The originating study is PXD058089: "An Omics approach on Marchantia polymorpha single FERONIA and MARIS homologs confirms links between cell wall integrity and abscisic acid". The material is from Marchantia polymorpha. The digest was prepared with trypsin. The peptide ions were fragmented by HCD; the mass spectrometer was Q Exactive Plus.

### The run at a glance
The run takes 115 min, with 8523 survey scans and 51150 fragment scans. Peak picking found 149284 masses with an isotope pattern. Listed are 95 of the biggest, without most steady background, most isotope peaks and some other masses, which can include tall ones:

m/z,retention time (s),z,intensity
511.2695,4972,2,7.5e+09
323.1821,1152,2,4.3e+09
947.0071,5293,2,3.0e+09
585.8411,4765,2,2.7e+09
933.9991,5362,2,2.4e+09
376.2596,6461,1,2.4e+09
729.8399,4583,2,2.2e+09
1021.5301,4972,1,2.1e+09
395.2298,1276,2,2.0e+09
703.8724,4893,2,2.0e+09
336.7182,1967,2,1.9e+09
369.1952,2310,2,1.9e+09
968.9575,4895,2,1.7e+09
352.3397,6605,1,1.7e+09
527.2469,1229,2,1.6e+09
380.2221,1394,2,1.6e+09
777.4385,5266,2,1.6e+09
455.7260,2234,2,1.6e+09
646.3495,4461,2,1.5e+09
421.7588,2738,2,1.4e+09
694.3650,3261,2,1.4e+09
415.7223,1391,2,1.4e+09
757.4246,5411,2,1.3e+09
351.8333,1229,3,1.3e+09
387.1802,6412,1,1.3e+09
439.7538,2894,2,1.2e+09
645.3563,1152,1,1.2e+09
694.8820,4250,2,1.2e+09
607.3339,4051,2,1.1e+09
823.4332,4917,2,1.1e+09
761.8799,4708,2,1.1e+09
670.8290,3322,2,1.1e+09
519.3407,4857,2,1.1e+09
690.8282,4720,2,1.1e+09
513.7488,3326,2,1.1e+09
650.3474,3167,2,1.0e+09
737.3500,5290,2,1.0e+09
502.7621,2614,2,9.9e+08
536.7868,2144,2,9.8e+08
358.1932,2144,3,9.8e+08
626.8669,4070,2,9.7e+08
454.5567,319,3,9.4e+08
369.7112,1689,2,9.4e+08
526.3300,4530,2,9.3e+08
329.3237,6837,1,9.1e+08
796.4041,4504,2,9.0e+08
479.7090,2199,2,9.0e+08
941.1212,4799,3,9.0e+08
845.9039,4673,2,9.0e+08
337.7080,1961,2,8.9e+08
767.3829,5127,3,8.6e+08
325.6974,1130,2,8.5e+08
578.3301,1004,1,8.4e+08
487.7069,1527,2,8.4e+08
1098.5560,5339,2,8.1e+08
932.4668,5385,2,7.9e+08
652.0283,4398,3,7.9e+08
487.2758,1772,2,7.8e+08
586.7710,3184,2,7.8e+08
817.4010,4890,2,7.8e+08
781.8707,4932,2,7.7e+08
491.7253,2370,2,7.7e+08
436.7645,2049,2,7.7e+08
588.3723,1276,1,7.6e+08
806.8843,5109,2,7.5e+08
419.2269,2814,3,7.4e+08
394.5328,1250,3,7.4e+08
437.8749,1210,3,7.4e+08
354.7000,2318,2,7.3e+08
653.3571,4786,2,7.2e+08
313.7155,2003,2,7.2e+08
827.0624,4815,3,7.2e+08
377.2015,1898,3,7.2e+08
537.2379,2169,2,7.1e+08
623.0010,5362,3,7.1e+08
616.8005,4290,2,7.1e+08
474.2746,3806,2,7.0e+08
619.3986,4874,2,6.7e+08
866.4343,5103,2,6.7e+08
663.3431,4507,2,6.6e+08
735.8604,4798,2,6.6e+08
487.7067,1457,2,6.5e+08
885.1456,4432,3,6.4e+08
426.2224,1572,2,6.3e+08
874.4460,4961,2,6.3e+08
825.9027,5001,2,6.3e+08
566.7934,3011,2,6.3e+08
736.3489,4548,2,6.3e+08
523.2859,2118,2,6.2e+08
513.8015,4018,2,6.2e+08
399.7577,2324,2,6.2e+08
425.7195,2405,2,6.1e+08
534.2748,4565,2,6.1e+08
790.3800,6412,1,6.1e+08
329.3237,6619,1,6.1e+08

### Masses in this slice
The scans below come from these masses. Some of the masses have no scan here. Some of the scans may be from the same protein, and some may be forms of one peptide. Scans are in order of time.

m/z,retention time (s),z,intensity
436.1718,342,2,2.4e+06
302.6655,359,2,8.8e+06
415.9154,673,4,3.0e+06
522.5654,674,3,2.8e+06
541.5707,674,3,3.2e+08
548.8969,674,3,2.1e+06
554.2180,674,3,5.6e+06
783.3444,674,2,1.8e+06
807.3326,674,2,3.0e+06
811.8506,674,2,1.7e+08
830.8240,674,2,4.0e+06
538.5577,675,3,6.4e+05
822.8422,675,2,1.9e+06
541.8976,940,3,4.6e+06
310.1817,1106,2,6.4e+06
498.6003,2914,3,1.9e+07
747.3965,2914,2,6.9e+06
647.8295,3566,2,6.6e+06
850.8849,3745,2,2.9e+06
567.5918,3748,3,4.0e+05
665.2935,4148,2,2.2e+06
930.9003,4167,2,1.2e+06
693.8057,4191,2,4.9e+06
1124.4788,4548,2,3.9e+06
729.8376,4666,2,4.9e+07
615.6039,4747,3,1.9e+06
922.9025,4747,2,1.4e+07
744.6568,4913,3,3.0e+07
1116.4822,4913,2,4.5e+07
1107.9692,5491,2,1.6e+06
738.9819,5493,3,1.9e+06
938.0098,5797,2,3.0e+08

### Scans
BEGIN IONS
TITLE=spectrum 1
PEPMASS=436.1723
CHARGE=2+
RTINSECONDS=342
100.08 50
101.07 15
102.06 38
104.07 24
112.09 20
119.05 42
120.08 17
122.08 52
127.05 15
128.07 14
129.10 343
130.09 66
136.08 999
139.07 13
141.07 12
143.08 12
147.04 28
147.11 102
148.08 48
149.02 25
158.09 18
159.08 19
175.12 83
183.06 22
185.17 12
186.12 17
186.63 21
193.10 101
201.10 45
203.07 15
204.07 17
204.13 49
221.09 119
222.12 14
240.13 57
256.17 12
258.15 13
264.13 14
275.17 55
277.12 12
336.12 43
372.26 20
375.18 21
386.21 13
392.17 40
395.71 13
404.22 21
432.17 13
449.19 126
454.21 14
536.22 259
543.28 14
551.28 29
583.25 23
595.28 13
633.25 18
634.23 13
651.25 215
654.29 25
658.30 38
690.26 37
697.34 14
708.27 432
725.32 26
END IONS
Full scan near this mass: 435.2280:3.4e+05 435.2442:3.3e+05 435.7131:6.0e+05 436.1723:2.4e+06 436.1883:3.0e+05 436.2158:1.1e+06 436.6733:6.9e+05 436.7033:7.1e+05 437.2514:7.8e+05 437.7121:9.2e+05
Fragment assignments: 175.12 [y1], 392.17 [y3], 449.19 [y4], 536.22 [y5], 651.25 [y6], 708.27 [y7], 221.09 [b2], 336.12 [b3], 158.09 [y1-NH3], 432.17 [y4-NH3], 690.26 [y7-H2O], 193.10 [a2], 203.07 [DS internal], 112.09 [R-NH3 immonium], 136.08 [Y immonium]
Top candidate: YGDSGGC[+57.0215]R (prob. 0.99)
Protein: Uncharacterized protein (AXG93_2193s1040, A0A176VRI4)

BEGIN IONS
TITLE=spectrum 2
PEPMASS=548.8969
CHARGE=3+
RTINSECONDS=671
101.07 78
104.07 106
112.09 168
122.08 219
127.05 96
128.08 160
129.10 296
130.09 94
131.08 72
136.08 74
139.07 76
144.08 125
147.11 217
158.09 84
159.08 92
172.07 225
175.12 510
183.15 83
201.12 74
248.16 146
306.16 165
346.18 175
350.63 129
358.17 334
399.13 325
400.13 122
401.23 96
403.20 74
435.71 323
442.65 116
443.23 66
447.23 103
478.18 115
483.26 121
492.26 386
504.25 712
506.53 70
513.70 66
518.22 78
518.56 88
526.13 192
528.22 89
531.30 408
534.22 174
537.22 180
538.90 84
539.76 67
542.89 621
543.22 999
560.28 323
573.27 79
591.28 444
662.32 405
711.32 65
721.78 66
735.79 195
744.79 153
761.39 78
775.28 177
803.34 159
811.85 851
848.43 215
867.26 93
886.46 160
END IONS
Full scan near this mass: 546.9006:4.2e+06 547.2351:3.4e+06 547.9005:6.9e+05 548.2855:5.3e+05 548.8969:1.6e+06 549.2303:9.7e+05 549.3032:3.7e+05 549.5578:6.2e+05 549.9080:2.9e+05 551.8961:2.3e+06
Fragment assignments: 175.12 [y1], 346.18 [y3], 447.23 [y4], 504.25 [y5], 591.28 [y6], 662.32 [y7], 761.39 [y8], 848.43 [y9], 560.28 [y11++], 172.07 [b2], 526.13 [b5], 399.13 [b7++], 442.65 [b8++], 735.79 [b15++], 158.09 [y1-NH3], 573.27 [y6-H2O], 867.26 [b8-NH3], 144.08 [a2], 542.89 [p-H2O+++], 543.22 [p-NH3+++], 131.08 [AS-CO internal], 159.08 [AS internal], 112.09 [R-NH3 immonium]
Top candidate: NGGC[+57.0215]DRDSVASGTGNR with a sodium ion in place of a proton (+21.982 Da) (unlocalised) (prob. 0.90)
Protein: Uncharacterized protein (AXG93_2193s1040, A0A176VRI4)

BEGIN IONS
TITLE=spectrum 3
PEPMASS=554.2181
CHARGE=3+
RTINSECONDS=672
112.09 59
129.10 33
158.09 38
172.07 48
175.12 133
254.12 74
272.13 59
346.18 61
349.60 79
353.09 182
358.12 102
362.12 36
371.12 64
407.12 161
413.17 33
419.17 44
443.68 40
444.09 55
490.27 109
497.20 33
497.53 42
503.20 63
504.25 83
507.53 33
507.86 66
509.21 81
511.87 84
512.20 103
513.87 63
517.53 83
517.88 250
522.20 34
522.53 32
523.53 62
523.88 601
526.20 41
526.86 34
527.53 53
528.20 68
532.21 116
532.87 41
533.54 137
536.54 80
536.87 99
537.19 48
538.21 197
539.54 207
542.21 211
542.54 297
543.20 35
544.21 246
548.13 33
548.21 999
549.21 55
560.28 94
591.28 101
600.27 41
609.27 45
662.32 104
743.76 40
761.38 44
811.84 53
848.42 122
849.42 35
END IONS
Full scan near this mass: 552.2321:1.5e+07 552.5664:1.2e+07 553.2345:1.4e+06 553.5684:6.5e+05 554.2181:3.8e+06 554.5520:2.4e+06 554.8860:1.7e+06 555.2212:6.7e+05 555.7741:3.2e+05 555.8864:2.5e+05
Against scan 2, the neutral mass is about 15.96 Da heavier. Recurring here: scan 2's y1, y3, y5, y6, y7, y8, y9 and y11++. Moved by the same mass, divided by the ion's charge: scan 2's b7++ to 407.12, b15++ to 743.76.
Fragment assignments: 175.12 [y1], 346.18 [y3], 504.25 [y5], 591.28 [y6], 662.32 [y7], 761.38 [y8], 848.42 [y9], 560.28 [y11++], 497.20 [y14+++], 172.07 [b2], 349.60 [b6++], 407.12 [b7++], 743.76 [b15++], 158.09 [y1-NH3], 272.13 [y2-NH3], 548.21 [p-H2O+++], 112.09 [R-NH3 immonium], 497.53 [y14+++ 13C]
Top candidate: NGGC[+57.0215]DRDSVASGTGNR plus a calcium ion in place of two protons (+37.947 Da), site not determined (prob. 0.90)
Protein: Uncharacterized protein (AXG93_2193s1040, A0A176VRI4)

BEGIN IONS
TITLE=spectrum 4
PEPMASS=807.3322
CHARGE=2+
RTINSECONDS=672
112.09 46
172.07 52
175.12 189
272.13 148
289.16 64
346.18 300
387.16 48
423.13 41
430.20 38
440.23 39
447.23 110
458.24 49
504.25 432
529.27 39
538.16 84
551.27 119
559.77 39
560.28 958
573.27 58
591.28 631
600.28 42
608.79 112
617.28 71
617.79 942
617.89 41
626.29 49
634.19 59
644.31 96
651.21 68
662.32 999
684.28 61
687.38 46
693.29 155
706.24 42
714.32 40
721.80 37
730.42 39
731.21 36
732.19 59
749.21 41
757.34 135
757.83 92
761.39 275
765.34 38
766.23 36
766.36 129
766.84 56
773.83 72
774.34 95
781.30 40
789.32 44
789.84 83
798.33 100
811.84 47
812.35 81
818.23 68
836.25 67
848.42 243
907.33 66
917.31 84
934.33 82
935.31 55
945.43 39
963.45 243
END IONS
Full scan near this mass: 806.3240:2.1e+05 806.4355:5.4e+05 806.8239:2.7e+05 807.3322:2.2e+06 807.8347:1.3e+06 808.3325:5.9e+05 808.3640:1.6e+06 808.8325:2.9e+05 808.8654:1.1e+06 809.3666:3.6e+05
Relative to scan 2, the neutral mass is about 31.02 Da lighter. Recurring here: scan 2's y3, y4, y5, y6, y7, y8, y9 and y11++.
Fragment assignments: 175.12 [y1], 289.16 [y2], 346.18 [y3], 447.23 [y4], 504.25 [y5], 591.28 [y6], 662.32 [y7], 761.39 [y8], 848.42 [y9], 963.45 [y10], 560.28 [y11++], 617.79 [y12++], 693.29 [y13++], 721.80 [y14++], 172.07 [b2], 651.21 [b6], 272.13 [y2-NH3], 430.20 [y4-NH3], 573.27 [y6-H2O], 644.31 [y7-H2O], 945.43 [y10-H2O], 551.27 [y11-H2O++], 608.79 [y12-H2O++], 684.28 [y13-H2O++], 634.19 [b6-NH3], 749.21 [b7-NH3], 836.25 [b8-NH3], 934.33 [b9-H2O], 935.31 [b9-NH3], 798.33 [p-H2O++], 387.16 [DRD internal], 423.13 [C[+47.9847]DR internal], 458.24 [RDSV internal], 538.16 [C[+47.9847]DRD internal], 112.09 [R-NH3 immonium]
Top candidate: NGGC[+47.9847]DRDSVASGTGNR (prob. 0.90)
Protein: Uncharacterized protein (AXG93_2193s1040, A0A176VRI4)

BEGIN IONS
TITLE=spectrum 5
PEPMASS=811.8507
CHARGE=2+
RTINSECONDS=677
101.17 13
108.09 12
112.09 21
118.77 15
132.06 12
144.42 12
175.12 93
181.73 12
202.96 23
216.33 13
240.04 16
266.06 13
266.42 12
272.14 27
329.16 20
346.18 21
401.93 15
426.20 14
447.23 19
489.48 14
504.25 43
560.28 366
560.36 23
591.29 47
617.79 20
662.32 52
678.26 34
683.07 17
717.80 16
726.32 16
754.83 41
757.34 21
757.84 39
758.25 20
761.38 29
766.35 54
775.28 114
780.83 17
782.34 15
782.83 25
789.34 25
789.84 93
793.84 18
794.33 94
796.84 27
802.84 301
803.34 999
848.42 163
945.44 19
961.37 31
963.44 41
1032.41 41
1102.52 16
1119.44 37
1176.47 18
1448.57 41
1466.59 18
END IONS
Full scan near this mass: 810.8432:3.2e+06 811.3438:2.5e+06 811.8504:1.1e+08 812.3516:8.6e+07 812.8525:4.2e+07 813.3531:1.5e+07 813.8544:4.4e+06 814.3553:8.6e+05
Relative to scan 4, this peptide measures about 9.04 Da heavier. The peaks in common include scan 4's y5, y6, y7, y8, y9, y10, y11++ and y12++. Shifted by that mass, divided by the ion's charge: that scan's y14++ to 726.32.
Fragment assignments: 175.12 [y1], 346.18 [y3], 447.23 [y4], 504.25 [y5], 591.29 [y6], 662.32 [y7], 761.38 [y8], 848.42 [y9], 963.44 [y10], 560.28 [y11++], 617.79 [y12++], 726.32 [y14++], 754.83 [y15++], 775.28 [b7], 961.37 [b9], 1032.41 [b10], 1119.44 [b11], 1176.47 [b12], 1448.57 [b15], 272.14 [y2-NH3], 329.16 [y3-NH3], 945.44 [y10-H2O], 1102.52 [y11-NH3], 717.80 [y14-NH3++], 758.25 [b7-NH3], 802.84 [p-H2O++], 803.34 [p-NH3++], 112.09 [R-NH3 immonium]
Top candidate: NGGC[+57.0215]DRDSVASGTGNR (prob. 0.99)
Protein: Uncharacterized protein (AXG93_2193s1040, A0A176VRI4)

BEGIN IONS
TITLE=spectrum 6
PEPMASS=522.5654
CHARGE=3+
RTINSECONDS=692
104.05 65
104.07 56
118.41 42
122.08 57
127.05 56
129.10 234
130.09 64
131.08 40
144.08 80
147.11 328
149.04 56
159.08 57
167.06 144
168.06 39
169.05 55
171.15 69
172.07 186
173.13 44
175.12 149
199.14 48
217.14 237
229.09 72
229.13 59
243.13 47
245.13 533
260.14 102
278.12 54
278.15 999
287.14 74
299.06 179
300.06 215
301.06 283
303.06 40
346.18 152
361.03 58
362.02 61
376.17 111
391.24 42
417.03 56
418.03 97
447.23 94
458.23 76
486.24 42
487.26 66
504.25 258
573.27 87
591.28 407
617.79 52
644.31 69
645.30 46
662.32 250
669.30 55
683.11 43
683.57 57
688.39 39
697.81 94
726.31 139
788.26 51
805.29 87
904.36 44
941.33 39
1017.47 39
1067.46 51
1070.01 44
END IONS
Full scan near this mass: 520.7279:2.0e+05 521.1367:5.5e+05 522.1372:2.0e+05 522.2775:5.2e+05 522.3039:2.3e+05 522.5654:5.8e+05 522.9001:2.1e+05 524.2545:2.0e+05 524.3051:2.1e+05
Relative to scan 5, the neutral mass is about 57.01 Da lighter. Recurring here: that scan's y1, y3, y4, y5, y6, y7 and y12++. Shifted by that mass, divided by the ion's charge: scan 5's b9 to 904.36, y14++ to 697.81, y15++ to 726.31.
Fragment assignments: 175.12 [y1], 346.18 [y3], 447.23 [y4], 504.25 [y5], 591.28 [y6], 662.32 [y7], 617.79 [y12++], 669.30 [y13++], 697.81 [y14++], 726.31 [y15++], 172.07 [b2], 229.09 [b3], 805.29 [b8], 904.36 [b9], 486.24 [y5-H2O], 573.27 [y6-H2O], 287.14 [y6-H2O++], 644.31 [y7-H2O], 645.30 [y7-NH3], 788.26 [b8-NH3], 144.08 [a2], 458.23 [RDSV internal]
Top candidate: NGGCDRDSVASGTGNR (prob. 0.90)
Protein: Uncharacterized protein (AXG93_2193s1040, A0A176VRI4)

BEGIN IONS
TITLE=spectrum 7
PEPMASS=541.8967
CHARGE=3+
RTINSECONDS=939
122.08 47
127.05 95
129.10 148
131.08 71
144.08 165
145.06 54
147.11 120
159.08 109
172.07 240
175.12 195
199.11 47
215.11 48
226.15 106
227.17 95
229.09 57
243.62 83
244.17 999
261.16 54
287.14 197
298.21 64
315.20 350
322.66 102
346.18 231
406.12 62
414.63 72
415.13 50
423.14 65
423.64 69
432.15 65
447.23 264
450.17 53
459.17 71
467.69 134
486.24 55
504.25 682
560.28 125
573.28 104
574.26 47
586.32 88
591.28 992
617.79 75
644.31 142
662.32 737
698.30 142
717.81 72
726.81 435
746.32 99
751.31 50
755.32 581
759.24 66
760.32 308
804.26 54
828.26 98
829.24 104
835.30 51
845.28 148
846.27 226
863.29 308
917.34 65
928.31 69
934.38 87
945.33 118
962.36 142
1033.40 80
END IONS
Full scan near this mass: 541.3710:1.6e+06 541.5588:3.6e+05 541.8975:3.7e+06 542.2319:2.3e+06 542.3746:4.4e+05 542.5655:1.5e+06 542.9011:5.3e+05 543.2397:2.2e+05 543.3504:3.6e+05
Fragment assignments: -
Top candidate: unknown

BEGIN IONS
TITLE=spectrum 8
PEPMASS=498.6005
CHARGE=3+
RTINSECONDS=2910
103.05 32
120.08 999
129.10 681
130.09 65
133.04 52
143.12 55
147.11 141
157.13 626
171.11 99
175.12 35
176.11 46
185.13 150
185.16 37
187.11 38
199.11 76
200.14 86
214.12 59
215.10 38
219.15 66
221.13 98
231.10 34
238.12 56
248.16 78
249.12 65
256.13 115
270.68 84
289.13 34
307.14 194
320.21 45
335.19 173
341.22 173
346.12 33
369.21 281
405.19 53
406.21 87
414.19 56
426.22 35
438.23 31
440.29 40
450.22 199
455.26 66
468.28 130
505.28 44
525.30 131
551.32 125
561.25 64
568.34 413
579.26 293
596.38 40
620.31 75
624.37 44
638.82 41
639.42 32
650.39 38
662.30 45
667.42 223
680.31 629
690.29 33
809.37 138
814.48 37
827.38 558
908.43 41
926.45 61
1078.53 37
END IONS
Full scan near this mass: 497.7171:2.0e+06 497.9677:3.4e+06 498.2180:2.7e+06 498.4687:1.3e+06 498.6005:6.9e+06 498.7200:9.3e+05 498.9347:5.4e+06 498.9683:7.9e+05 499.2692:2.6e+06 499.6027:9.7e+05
Fragment assignments: 147.11 [y1], 248.16 [y2], 335.19 [y3], 450.22 [y4], 579.26 [y5], 680.31 [y6], 827.38 [y7], 414.19 [y7++], 926.45 [y8], 200.14 [b2], 455.26 [b5], 568.34 [b6], 667.42 [b7], 814.48 [b8], 129.10 [y1-H2O], 130.09 [y1-NH3], 561.25 [y5-H2O], 662.30 [y6-H2O], 809.37 [y7-H2O], 405.19 [y7-H2O++], 908.43 [y8-H2O], 1078.53 [y10-H2O], 638.82 [y12-H2O++], 438.23 [b5-NH3], 551.32 [b6-NH3], 650.39 [b7-NH3], 639.42 [a7], 143.12 [GL-CO internal], 171.11 [GL internal], 199.11 [PT internal], 221.13 [FT-CO internal], 231.10 [TE internal], 238.12 [PTG-H2O internal], 249.12 [FT internal], 256.13 [PTG internal], 346.12 [TED internal], 369.21 [PTGL internal], 468.28 [PTGLV internal], 120.08 [F immonium]
Top candidate: AKPTGLVFTEDSTK (prob. 0.99)
Protein: Uncharacterized protein (AXG93_2193s1040, A0A176VRI4)

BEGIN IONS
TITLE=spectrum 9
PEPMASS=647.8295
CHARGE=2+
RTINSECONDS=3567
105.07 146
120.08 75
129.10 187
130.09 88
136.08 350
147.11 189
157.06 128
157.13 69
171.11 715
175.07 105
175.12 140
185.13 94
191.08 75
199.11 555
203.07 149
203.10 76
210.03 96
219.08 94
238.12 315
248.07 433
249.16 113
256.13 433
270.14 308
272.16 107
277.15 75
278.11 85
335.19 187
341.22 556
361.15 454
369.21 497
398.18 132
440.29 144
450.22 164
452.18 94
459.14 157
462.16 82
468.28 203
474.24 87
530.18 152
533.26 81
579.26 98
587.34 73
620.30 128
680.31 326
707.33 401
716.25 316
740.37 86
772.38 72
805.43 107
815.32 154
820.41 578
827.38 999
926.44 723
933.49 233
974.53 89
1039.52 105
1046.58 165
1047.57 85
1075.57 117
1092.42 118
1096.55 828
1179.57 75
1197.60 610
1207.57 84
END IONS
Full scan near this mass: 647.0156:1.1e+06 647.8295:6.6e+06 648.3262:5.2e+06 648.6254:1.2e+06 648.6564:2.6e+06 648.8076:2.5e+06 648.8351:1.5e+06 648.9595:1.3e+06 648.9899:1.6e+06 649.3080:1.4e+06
Compared with scan 8, the neutral mass is about 199.14 Da lighter. Shared peaks include scan 8's y1, y3, y4, y5, y6, y7 and y8. Moved by the same mass: that scan's b5 to 256.13 (b3 here), b6 to 369.21 (b4 here), b7 to 468.28 (b5 here).
Fragment assignments: 147.11 [y1], 335.19 [y3], 450.22 [y4], 579.26 [y5], 680.31 [y6], 827.38 [y7], 926.44 [y8], 1039.52 [y9], 1096.55 [y10], 1197.60 [y11], 199.11 [b2], 256.13 [b3], 369.21 [b4], 468.28 [b5], 129.10 [y1-H2O], 130.09 [y1-NH3], 238.12 [b3-H2O], 171.11 [a2], 341.22 [a4], 440.29 [a5], 175.07 [DS-CO internal], 203.07 [DS internal], 272.16 [TGL internal], 120.08 [F immonium]
Top candidate: PTGLVFTEDSTK (prob. 0.99)
Protein: Uncharacterized protein (AXG93_2193s1040, A0A176VRI4)

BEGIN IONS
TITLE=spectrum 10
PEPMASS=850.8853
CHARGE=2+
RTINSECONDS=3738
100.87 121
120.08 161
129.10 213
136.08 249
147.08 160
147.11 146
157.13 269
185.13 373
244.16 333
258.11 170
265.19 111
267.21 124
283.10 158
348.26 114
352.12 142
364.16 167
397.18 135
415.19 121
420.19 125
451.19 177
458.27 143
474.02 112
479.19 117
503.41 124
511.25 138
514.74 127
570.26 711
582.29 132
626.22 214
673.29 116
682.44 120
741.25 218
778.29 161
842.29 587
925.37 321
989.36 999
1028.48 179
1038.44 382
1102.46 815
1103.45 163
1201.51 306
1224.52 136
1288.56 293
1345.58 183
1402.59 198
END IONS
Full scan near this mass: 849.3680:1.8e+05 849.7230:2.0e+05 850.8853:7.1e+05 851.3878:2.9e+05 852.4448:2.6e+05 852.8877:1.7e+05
Fragment assignments: 147.11 [y1], 364.16 [y3], 479.19 [y4], 626.22 [y5], 741.25 [y6], 842.29 [y7], 989.36 [y8], 1102.46 [y9], 1201.51 [y10], 1288.56 [y11], 1345.58 [y12], 673.29 [y12++], 1402.59 [y13], 185.13 [b2], 129.10 [y1-H2O], 925.37 [y8-CH4SO], 1038.44 [y9-CH4SO], 582.29 [b7-NH3], 157.13 [a2], 120.08 [F immonium]
Top candidate: IANGGSVLFTDM[+15.9949]DGC[+57.0215]K (prob. 0.99)
Protein: Uncharacterized protein (AXG93_2193s1040, A0A176VRI4)

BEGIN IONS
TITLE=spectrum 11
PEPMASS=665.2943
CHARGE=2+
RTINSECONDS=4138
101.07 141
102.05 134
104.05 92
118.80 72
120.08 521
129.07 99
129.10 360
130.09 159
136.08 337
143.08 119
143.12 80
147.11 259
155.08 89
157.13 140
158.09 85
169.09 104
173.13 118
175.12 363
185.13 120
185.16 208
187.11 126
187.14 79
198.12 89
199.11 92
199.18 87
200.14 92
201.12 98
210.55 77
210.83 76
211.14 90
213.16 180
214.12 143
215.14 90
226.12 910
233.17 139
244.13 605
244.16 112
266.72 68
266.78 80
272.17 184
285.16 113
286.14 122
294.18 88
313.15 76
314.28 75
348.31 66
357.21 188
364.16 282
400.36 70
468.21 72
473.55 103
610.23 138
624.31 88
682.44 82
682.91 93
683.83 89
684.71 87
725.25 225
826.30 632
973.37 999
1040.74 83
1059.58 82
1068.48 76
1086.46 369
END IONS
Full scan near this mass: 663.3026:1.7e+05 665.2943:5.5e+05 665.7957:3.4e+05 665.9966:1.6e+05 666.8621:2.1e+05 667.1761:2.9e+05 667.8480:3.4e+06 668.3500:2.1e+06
Fragment assignments: 147.11 [y1], 364.16 [y3], 610.23 [y5], 725.25 [y6], 826.30 [y7], 973.37 [y8], 1086.46 [y9], 244.13 [b3], 357.21 [b4], 129.10 [y1-H2O], 130.09 [y1-NH3], 226.12 [b3-H2O], 169.09 [SV-H2O internal], 185.16 [VL-CO internal], 187.11 [SV internal], 213.16 [VL internal], 104.05 [M immonium], 120.08 [F immonium]
Top candidate: GSVLFTDMDGC[+57.0215]K (prob. 0.99)
Protein: Uncharacterized protein (AXG93_2193s1040, A0A176VRI4)

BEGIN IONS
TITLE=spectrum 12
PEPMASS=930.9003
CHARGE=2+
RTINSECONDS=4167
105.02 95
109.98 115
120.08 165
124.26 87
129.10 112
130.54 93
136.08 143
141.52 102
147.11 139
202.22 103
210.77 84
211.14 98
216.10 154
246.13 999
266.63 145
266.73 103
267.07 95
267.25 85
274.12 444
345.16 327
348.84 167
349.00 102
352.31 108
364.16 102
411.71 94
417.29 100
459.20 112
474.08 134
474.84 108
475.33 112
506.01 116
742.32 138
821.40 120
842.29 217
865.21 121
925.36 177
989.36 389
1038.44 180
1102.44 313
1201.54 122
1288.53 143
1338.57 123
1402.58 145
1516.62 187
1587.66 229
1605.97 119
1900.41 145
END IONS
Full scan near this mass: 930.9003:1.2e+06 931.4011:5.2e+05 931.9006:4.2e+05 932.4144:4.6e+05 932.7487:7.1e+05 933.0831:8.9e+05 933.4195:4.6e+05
Against scan 10, this peptide measures about 160.03 Da heavier. Recurring here: scan 10's y1, y3, y7, y8, y9, y10, y11 and y13. Shifted by that mass: scan 10's b2 to 345.16 (b3 here).
Fragment assignments: 147.11 [y1], 364.16 [y3], 842.29 [y7], 989.36 [y8], 1102.44 [y9], 1201.54 [y10], 1288.53 [y11], 1402.58 [y13], 1516.62 [y14], 1587.66 [y15], 274.12 [b2], 345.16 [b3], 459.20 [b4], 129.10 [y1-H2O], 925.36 [y8-CH4SO], 1038.44 [y9-CH4SO], 742.32 [b8-NH3], 246.13 [a2], 120.08 [F immonium]
Top candidate: C[+57.0215]IANGGSVLFTDM[+15.9949]DGC[+57.0215]K (prob. 0.99)
Protein: Uncharacterized protein (AXG93_2193s1040, A0A176VRI4)

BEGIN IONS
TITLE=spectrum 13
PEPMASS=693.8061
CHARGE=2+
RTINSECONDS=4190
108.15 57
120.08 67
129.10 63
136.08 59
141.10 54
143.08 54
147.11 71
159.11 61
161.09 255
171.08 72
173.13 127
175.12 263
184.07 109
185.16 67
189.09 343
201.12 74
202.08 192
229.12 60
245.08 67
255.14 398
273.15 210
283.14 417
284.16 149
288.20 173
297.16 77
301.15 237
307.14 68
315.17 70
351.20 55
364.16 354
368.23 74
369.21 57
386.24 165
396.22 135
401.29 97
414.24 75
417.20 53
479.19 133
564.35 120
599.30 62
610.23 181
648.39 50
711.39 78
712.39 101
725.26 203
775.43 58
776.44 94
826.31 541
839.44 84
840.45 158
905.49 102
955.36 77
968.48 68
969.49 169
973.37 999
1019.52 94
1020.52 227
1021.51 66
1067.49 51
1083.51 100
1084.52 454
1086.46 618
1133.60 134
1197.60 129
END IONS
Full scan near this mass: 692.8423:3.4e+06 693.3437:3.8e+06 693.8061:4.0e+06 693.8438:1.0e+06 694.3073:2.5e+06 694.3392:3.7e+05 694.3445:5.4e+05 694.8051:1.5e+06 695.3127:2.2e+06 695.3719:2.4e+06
Compared with scan 11, this peptide measures about 57.02 Da heavier. Shared peaks include that scan's y1, y3, y5, y6, y7, y8 and y9. Moved by the same mass: scan 11's b3 to 301.15 (b4 here), b4 to 414.24 (b5 here).
Fragment assignments: 147.11 [y1], 307.14 [y2], 364.16 [y3], 479.19 [y4], 610.23 [y5], 725.26 [y6], 826.31 [y7], 973.37 [y8], 1086.46 [y9], 202.08 [b3], 301.15 [b4], 414.24 [b5], 129.10 [y1-H2O], 955.36 [y8-H2O], 184.07 [b3-H2O], 283.14 [b4-H2O], 396.22 [b5-H2O], 273.15 [a4], 386.24 [a5], 120.08 [F immonium]
Top candidate: GGSVLFTDMDGC[+57.0215]K (prob. 0.99)
Protein: Uncharacterized protein (AXG93_2193s1040, A0A176VRI4)

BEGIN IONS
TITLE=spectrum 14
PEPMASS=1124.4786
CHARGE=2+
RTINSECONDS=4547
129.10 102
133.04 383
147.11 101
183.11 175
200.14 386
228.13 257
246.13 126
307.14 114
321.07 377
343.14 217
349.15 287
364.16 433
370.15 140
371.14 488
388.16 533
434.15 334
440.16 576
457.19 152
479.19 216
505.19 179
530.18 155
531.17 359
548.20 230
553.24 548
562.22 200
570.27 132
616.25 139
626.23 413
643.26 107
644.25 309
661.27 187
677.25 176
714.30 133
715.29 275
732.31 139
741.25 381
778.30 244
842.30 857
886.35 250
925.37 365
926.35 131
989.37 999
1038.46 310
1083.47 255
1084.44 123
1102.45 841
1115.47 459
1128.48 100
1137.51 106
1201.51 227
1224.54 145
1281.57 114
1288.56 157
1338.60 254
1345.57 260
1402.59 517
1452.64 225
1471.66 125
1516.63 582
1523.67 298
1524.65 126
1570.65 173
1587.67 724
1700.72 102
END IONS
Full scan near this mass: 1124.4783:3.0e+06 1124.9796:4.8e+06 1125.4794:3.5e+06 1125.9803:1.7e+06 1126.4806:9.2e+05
Relative to scan 12, this peptide measures about 387.16 Da heavier. Recurring here: scan 12's y3, y7, y8, y9, y10, y13, y14 and y15. Moved by the same mass: that scan's b2 to 661.27 (b5 here), b3 to 732.31 (b6 here).
Fragment assignments: 147.11 [y1], 307.14 [y2], 364.16 [y3], 479.19 [y4], 626.23 [y5], 741.25 [y6], 842.30 [y7], 989.37 [y8], 1102.45 [y9], 1201.51 [y10], 1288.56 [y11], 1345.57 [y12], 1402.59 [y13], 1516.63 [y14], 1587.67 [y15], 228.13 [b2], 388.16 [b3], 548.20 [b4], 661.27 [b5], 732.31 [b6], 129.10 [y1-H2O], 562.22 [y5-CH4SO], 677.25 [y6-CH4SO], 778.30 [y7-CH4SO], 925.37 [y8-CH4SO], 1038.46 [y9-CH4SO], 1084.44 [y9-H2O], 1338.60 [y13-CH4SO], 1452.64 [y14-CH4SO], 1523.67 [y15-CH4SO], 1570.65 [y15-NH3], 370.15 [b3-H2O], 371.14 [b3-NH3], 530.18 [b4-H2O], 531.17 [b4-NH3], 643.26 [b5-H2O], 644.25 [b5-NH3], 714.30 [b6-H2O], 715.29 [b6-NH3], 886.35 [b8-NH3], 1128.48 [b11-H2O], 200.14 [a2], 1115.47 [p-H2O++], 321.07 [C[+57.0215]C[+57.0215] internal], 434.15 [C[+57.0215]C[+57.0215]I internal], 505.19 [C[+57.0215]C[+57.0215]IA internal], 133.04 [C(cam) immonium]
Top candidate: QVC[+57.0215]C[+57.0215]IANGGSVLFTDM[+15.9949]DGC[+57.0215]K (prob. 0.99)
Protein: Uncharacterized protein (AXG93_2193s1040, A0A176VRI4)

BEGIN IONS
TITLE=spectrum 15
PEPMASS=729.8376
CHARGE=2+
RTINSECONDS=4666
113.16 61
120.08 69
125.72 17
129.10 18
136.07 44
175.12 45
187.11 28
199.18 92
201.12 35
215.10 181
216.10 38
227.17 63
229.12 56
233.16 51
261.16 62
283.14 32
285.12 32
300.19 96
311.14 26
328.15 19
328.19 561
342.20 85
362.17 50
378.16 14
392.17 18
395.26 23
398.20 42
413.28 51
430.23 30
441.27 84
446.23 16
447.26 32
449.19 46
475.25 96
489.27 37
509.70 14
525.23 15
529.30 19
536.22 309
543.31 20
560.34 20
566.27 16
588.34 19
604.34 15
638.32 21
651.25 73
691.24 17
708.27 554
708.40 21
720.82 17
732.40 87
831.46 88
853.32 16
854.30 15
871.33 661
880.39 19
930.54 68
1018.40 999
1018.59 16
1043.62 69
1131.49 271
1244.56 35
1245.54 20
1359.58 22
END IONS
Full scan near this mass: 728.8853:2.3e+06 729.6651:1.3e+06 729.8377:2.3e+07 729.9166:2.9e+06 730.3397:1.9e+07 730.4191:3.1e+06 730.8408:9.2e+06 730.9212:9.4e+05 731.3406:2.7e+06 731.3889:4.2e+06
Compared with scan 1, the neutral mass is about 587.33 Da heavier. Recurring here: that scan's y1, y3, y4, y5, y6 and y7.
Fragment assignments: 175.12 [y1], 392.17 [y3], 449.19 [y4], 536.22 [y5], 651.25 [y6], 708.27 [y7], 871.33 [y8], 1018.40 [y9], 509.70 [y9++], 1131.49 [y10], 1244.56 [y11], 215.10 [b2], 328.19 [b3], 441.27 [b4], 588.34 [b5], 691.24 [y7-NH3], 853.32 [y8-H2O], 187.11 [a2], 300.19 [a3], 413.28 [a4], 560.34 [a5], 720.82 [p-H2O++], 199.18 [II-CO internal], 201.12 [DI-CO internal], 227.17 [II internal], 229.12 [DI internal], 233.16 [IF-CO internal], 261.16 [IF internal], 283.14 [FY-CO internal], 311.14 [FY internal], 342.20 [DII internal], 489.27 [DIIF internal], 120.08 [F immonium], 136.07 [Y immonium]
Top candidate: VDIIFYGDSGGC[+57.0215]R (prob. 0.99)
Protein: Uncharacterized protein (AXG93_2193s1040, A0A176VRI4)

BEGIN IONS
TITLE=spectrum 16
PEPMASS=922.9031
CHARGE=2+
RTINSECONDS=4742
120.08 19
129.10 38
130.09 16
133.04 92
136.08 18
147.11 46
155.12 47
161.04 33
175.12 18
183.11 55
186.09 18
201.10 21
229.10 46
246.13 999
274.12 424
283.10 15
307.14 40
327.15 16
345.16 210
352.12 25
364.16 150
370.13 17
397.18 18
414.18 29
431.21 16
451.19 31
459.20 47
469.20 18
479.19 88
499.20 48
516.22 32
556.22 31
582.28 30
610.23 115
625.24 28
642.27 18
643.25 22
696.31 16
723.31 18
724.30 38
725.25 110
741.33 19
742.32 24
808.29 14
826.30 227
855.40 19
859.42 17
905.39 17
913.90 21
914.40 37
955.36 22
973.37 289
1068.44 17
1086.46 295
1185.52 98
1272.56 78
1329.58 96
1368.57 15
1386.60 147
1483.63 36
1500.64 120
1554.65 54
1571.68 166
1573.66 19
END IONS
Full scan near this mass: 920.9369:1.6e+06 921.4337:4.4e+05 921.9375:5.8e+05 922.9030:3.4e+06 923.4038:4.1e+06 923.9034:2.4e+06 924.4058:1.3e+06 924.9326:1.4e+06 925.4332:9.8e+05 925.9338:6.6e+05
Compared with scan 12, the neutral mass is about 15.99 Da lighter. Recurring here: scan 12's b2, b3, b4, y1 and y3. Moved by the same mass: that scan's y7 to 826.30, y8 to 973.37, y9 to 1086.46, y10 to 1185.52, y11 to 1272.56.
Fragment assignments: 147.11 [y1], 307.14 [y2], 364.16 [y3], 479.19 [y4], 610.23 [y5], 725.25 [y6], 826.30 [y7], 973.37 [y8], 1086.46 [y9], 1185.52 [y10], 1272.56 [y11], 1329.58 [y12], 1386.60 [y13], 1500.64 [y14], 1571.68 [y15], 274.12 [b2], 345.16 [b3], 459.20 [b4], 516.22 [b5], 129.10 [y1-H2O], 130.09 [y1-NH3], 808.29 [y7-H2O], 955.36 [y8-H2O], 1068.44 [y9-H2O], 1483.63 [y14-NH3], 1554.65 [y15-NH3], 327.15 [b3-H2O], 499.20 [b5-NH3], 556.22 [b6-NH3], 642.27 [b7-H2O], 643.25 [b7-NH3], 741.33 [b8-H2O], 742.32 [b8-NH3], 855.40 [b9-NH3], 133.04 [a1], 246.13 [a2], 431.21 [a4], 913.90 [p-H2O++], 186.09 [AN internal], 120.08 [F immonium], 914.40 [p-H2O++ 13C]
Top candidate: C[+57.0215]IANGGSVLFTDMDGC[+57.0215]K (prob. 0.99)
Protein: Uncharacterized protein (AXG93_2193s1040, A0A176VRI4)

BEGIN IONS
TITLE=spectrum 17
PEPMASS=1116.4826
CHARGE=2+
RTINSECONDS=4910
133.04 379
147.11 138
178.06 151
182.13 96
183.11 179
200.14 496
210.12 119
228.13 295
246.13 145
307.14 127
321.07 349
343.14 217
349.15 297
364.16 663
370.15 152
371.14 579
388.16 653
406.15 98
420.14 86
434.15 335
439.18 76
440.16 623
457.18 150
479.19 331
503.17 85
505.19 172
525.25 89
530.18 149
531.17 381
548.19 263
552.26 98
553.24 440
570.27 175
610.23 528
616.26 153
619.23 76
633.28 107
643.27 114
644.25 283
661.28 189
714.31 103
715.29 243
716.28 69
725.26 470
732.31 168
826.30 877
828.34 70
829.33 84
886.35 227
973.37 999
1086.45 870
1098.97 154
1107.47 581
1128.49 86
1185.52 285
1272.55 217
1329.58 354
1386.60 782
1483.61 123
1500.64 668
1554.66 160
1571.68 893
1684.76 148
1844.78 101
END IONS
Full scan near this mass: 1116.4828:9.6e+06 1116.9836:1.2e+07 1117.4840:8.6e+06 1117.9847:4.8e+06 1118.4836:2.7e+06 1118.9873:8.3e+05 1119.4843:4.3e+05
Compared with scan 14, the neutral mass is about 15.99 Da lighter. Shared peaks include that scan's b3, b4, b5, b6, y1, y2, y3 and y4. Shifted by that mass: scan 14's y5 to 610.23, y6 to 725.26, y7 to 826.30, y8 to 973.37, y9 to 1086.45.
Fragment assignments: 147.11 [y1], 307.14 [y2], 364.16 [y3], 479.19 [y4], 610.23 [y5], 725.26 [y6], 826.30 [y7], 973.37 [y8], 1086.45 [y9], 1185.52 [y10], 1272.55 [y11], 1329.58 [y12], 1386.60 [y13], 1500.64 [y14], 1571.68 [y15], 1684.76 [y16], 1844.78 [y17], 228.13 [b2], 388.16 [b3], 548.19 [b4], 661.28 [b5], 732.31 [b6], 1483.61 [y14-NH3], 1554.66 [y15-NH3], 210.12 [b2-H2O], 370.15 [b3-H2O], 371.14 [b3-NH3], 530.18 [b4-H2O], 531.17 [b4-NH3], 643.27 [b5-H2O], 644.25 [b5-NH3], 714.31 [b6-H2O], 715.29 [b6-NH3], 828.34 [b7-H2O], 829.33 [b7-NH3], 886.35 [b8-NH3], 1128.49 [b11-H2O], 200.14 [a2], 633.28 [a5], 1107.47 [p-H2O++], 321.07 [C[+57.0215]C[+57.0215] internal], 420.14 [VC[+57.0215]C[+57.0215] internal], 434.15 [C[+57.0215]C[+57.0215]I internal], 505.19 [C[+57.0215]C[+57.0215]IA internal], 133.04 [C(cam) immonium]
Top candidate: QVC[+57.0215]C[+57.0215]IANGGSVLFTDMDGC[+57.0215]K (prob. 0.99)
Protein: Uncharacterized protein (AXG93_2193s1040, A0A176VRI4)

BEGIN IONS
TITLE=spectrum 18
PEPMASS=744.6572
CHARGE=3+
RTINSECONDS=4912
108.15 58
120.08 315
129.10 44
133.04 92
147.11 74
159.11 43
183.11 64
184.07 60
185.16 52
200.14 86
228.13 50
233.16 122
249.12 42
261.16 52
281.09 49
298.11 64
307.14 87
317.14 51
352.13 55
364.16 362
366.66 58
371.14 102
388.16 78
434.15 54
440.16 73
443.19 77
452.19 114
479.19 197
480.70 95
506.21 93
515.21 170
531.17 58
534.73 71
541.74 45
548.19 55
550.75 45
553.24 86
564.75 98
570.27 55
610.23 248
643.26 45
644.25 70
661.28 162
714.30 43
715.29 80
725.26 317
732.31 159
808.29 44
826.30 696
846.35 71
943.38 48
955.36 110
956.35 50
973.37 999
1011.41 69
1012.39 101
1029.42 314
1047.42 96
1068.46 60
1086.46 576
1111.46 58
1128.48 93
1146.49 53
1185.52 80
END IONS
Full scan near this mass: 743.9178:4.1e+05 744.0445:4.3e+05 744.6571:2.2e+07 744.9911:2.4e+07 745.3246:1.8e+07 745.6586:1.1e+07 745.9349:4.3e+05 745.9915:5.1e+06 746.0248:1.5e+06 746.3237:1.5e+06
The same neutral mass as scan 17, at another charge and at about the same time. The peaks in common include that scan's y3, y4, y5, y6, y7, y8, y9 and y10.
Fragment assignments: 147.11 [y1], 307.14 [y2], 364.16 [y3], 479.19 [y4], 610.23 [y5], 725.26 [y6], 826.30 [y7], 973.37 [y8], 1086.46 [y9], 1185.52 [y10], 228.13 [b2], 388.16 [b3], 548.19 [b4], 661.28 [b5], 732.31 [b6], 846.35 [b7], 1047.42 [b10], 1146.49 [b11], 129.10 [y1-H2O], 808.29 [y7-H2O], 955.36 [y8-H2O], 956.35 [y8-NH3], 534.73 [y9-H2O++], 371.14 [b3-NH3], 531.17 [b4-NH3], 643.26 [b5-H2O], 644.25 [b5-NH3], 714.30 [b6-H2O], 715.29 [b6-NH3], 943.38 [b9-NH3], 1029.42 [b10-H2O], 1128.48 [b11-H2O], 200.14 [a2], 233.16 [LF-CO internal], 249.12 [FT internal], 261.16 [LF internal], 434.15 [C[+57.0215]C[+57.0215]I internal], 120.08 [F immonium], 133.04 [C(cam) immonium]
Top candidate: QVC[+57.0215]C[+57.0215]IANGGSVLFTDMDGC[+57.0215]K (prob. 0.99)
Protein: Uncharacterized protein (AXG93_2193s1040, A0A176VRI4)

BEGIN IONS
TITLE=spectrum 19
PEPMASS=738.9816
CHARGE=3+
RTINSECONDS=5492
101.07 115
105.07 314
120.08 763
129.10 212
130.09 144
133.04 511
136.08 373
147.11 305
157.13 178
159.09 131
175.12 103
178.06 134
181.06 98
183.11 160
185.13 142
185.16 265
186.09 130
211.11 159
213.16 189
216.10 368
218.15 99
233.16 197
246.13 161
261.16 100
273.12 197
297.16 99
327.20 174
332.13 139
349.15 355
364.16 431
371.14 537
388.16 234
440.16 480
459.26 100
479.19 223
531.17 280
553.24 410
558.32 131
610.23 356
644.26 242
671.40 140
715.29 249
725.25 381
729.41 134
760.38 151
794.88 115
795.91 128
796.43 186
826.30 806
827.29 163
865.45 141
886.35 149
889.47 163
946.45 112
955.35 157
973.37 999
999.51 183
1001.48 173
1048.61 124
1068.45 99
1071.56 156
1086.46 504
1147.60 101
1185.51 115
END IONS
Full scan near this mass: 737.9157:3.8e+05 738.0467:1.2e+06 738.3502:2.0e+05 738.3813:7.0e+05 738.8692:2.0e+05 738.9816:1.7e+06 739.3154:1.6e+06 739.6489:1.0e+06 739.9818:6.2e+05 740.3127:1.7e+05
Compared with scan 18, the neutral mass is about 17.03 Da lighter. Shared peaks include scan 18's y1, y3, y4, y5, y6, y7, y8 and y9. Shifted by that mass: that scan's b2 to 211.11, b3 to 371.14, b4 to 531.17, b5 to 644.26, b6 to 715.29.
Fragment assignments: 147.11 [y1], 364.16 [y3], 479.19 [y4], 610.23 [y5], 725.25 [y6], 826.30 [y7], 973.37 [y8], 1086.46 [y9], 211.11 [b2], 371.14 [b3], 531.17 [b4], 644.26 [b5], 715.29 [b6], 886.35 [b8], 129.10 [y1-H2O], 130.09 [y1-NH3], 955.35 [y8-H2O], 1068.45 [y9-H2O], 183.11 [a2], 157.13 [IA-CO internal], 185.13 [IA internal], 185.16 [VL-CO internal], 186.09 [AN internal], 213.16 [VL internal], 233.16 [LF-CO internal], 261.16 [LF internal], 101.07 [Q immonium], 120.08 [F immonium], 133.04 [C(cam) immonium]
Top candidate: [-17.0265]-QVC[+57.0215]C[+57.0215]IANGGSVLFTDMDGC[+57.0215]K (prob. 0.99)
Protein: Uncharacterized protein (AXG93_2193s1040, A0A176VRI4)

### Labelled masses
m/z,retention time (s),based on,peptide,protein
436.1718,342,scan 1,YGDSGGC[+57.0215]R,Uncharacterized protein (A0A176VRI4)
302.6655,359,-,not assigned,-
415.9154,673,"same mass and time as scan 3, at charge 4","NGGC[+57.0215]DRDSVASGTGNR, carrying a calcium ion in place of two protons (+37.947 Da) at an undetermined site",Uncharacterized protein (A0A176VRI4)
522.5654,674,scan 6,NGGCDRDSVASGTGNR,Uncharacterized protein (A0A176VRI4)
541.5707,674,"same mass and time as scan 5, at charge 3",NGGC[+57.0215]DRDSVASGTGNR,Uncharacterized protein (A0A176VRI4)
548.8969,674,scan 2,"NGGC[+57.0215]DRDSVASGTGNR plus a sodium ion in place of a proton (+21.982 Da), site not determined",Uncharacterized protein (A0A176VRI4)
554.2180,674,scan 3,NGGC[+57.0215]DRDSVASGTGNR with a calcium ion in place of two protons (+37.947 Da) (unlocalised),Uncharacterized protein (A0A176VRI4)
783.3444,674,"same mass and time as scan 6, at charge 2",NGGCDRDSVASGTGNR,Uncharacterized protein (A0A176VRI4)
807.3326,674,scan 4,NGGC[+47.9847]DRDSVASGTGNR,Uncharacterized protein (A0A176VRI4)
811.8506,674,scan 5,NGGC[+57.0215]DRDSVASGTGNR,Uncharacterized protein (A0A176VRI4)
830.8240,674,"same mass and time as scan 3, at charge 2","NGGC[+57.0215]DRDSVASGTGNR plus a calcium ion in place of two protons (+37.947 Da), site not determined",Uncharacterized protein (A0A176VRI4)
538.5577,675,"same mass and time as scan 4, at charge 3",NGGC[+47.9847]DRDSVASGTGNR,Uncharacterized protein (A0A176VRI4)
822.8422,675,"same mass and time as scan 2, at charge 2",NGGC[+57.0215]DRDSVASGTGNR + a sodium ion in place of a proton (+21.982 Da) (site open),Uncharacterized protein (A0A176VRI4)
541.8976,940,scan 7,not assigned,-
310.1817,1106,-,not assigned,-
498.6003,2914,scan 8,AKPTGLVFTEDSTK,Uncharacterized protein (A0A176VRI4)
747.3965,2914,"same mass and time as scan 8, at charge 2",AKPTGLVFTEDSTK,Uncharacterized protein (A0A176VRI4)
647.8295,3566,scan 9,PTGLVFTEDSTK,Uncharacterized protein (A0A176VRI4)
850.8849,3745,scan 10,IANGGSVLFTDM[+15.9949]DGC[+57.0215]K,Uncharacterized protein (A0A176VRI4)
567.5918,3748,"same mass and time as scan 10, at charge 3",IANGGSVLFTDM[+15.9949]DGC[+57.0215]K,Uncharacterized protein (A0A176VRI4)
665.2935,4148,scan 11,GSVLFTDMDGC[+57.0215]K,Uncharacterized protein (A0A176VRI4)
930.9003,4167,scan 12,C[+57.0215]IANGGSVLFTDM[+15.9949]DGC[+57.0215]K,Uncharacterized protein (A0A176VRI4)
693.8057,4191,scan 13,GGSVLFTDMDGC[+57.0215]K,Uncharacterized protein (A0A176VRI4)
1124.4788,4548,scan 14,QVC[+57.0215]C[+57.0215]IANGGSVLFTDM[+15.9949]DGC[+57.0215]K,Uncharacterized protein (A0A176VRI4)
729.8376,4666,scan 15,VDIIFYGDSGGC[+57.0215]R,Uncharacterized protein (A0A176VRI4)
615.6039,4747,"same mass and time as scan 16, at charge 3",C[+57.0215]IANGGSVLFTDMDGC[+57.0215]K,Uncharacterized protein (A0A176VRI4)
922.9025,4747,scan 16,C[+57.0215]IANGGSVLFTDMDGC[+57.0215]K,Uncharacterized protein (A0A176VRI4)
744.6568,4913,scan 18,QVC[+57.0215]C[+57.0215]IANGGSVLFTDMDGC[+57.0215]K,Uncharacterized protein (A0A176VRI4)
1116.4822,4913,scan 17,QVC[+57.0215]C[+57.0215]IANGGSVLFTDMDGC[+57.0215]K,Uncharacterized protein (A0A176VRI4)
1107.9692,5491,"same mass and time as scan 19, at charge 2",[-17.0265]-QVC[+57.0215]C[+57.0215]IANGGSVLFTDMDGC[+57.0215]K,Uncharacterized protein (A0A176VRI4)
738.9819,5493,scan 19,[-17.0265]-QVC[+57.0215]C[+57.0215]IANGGSVLFTDMDGC[+57.0215]K,Uncharacterized protein (A0A176VRI4)
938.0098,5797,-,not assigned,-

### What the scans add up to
- Scans 1, 2, 3, 4, 5, 6, 8, 9, 10, 11, 12, 13, 14, 15, 16, 17, 18 and 19: 10 peptides of Uncharacterized protein (AXG93_2193s1040, A0A176VRI4). These scans cover residues 28-40, 52-71, 78-93 and 129-142 of its 322 residues.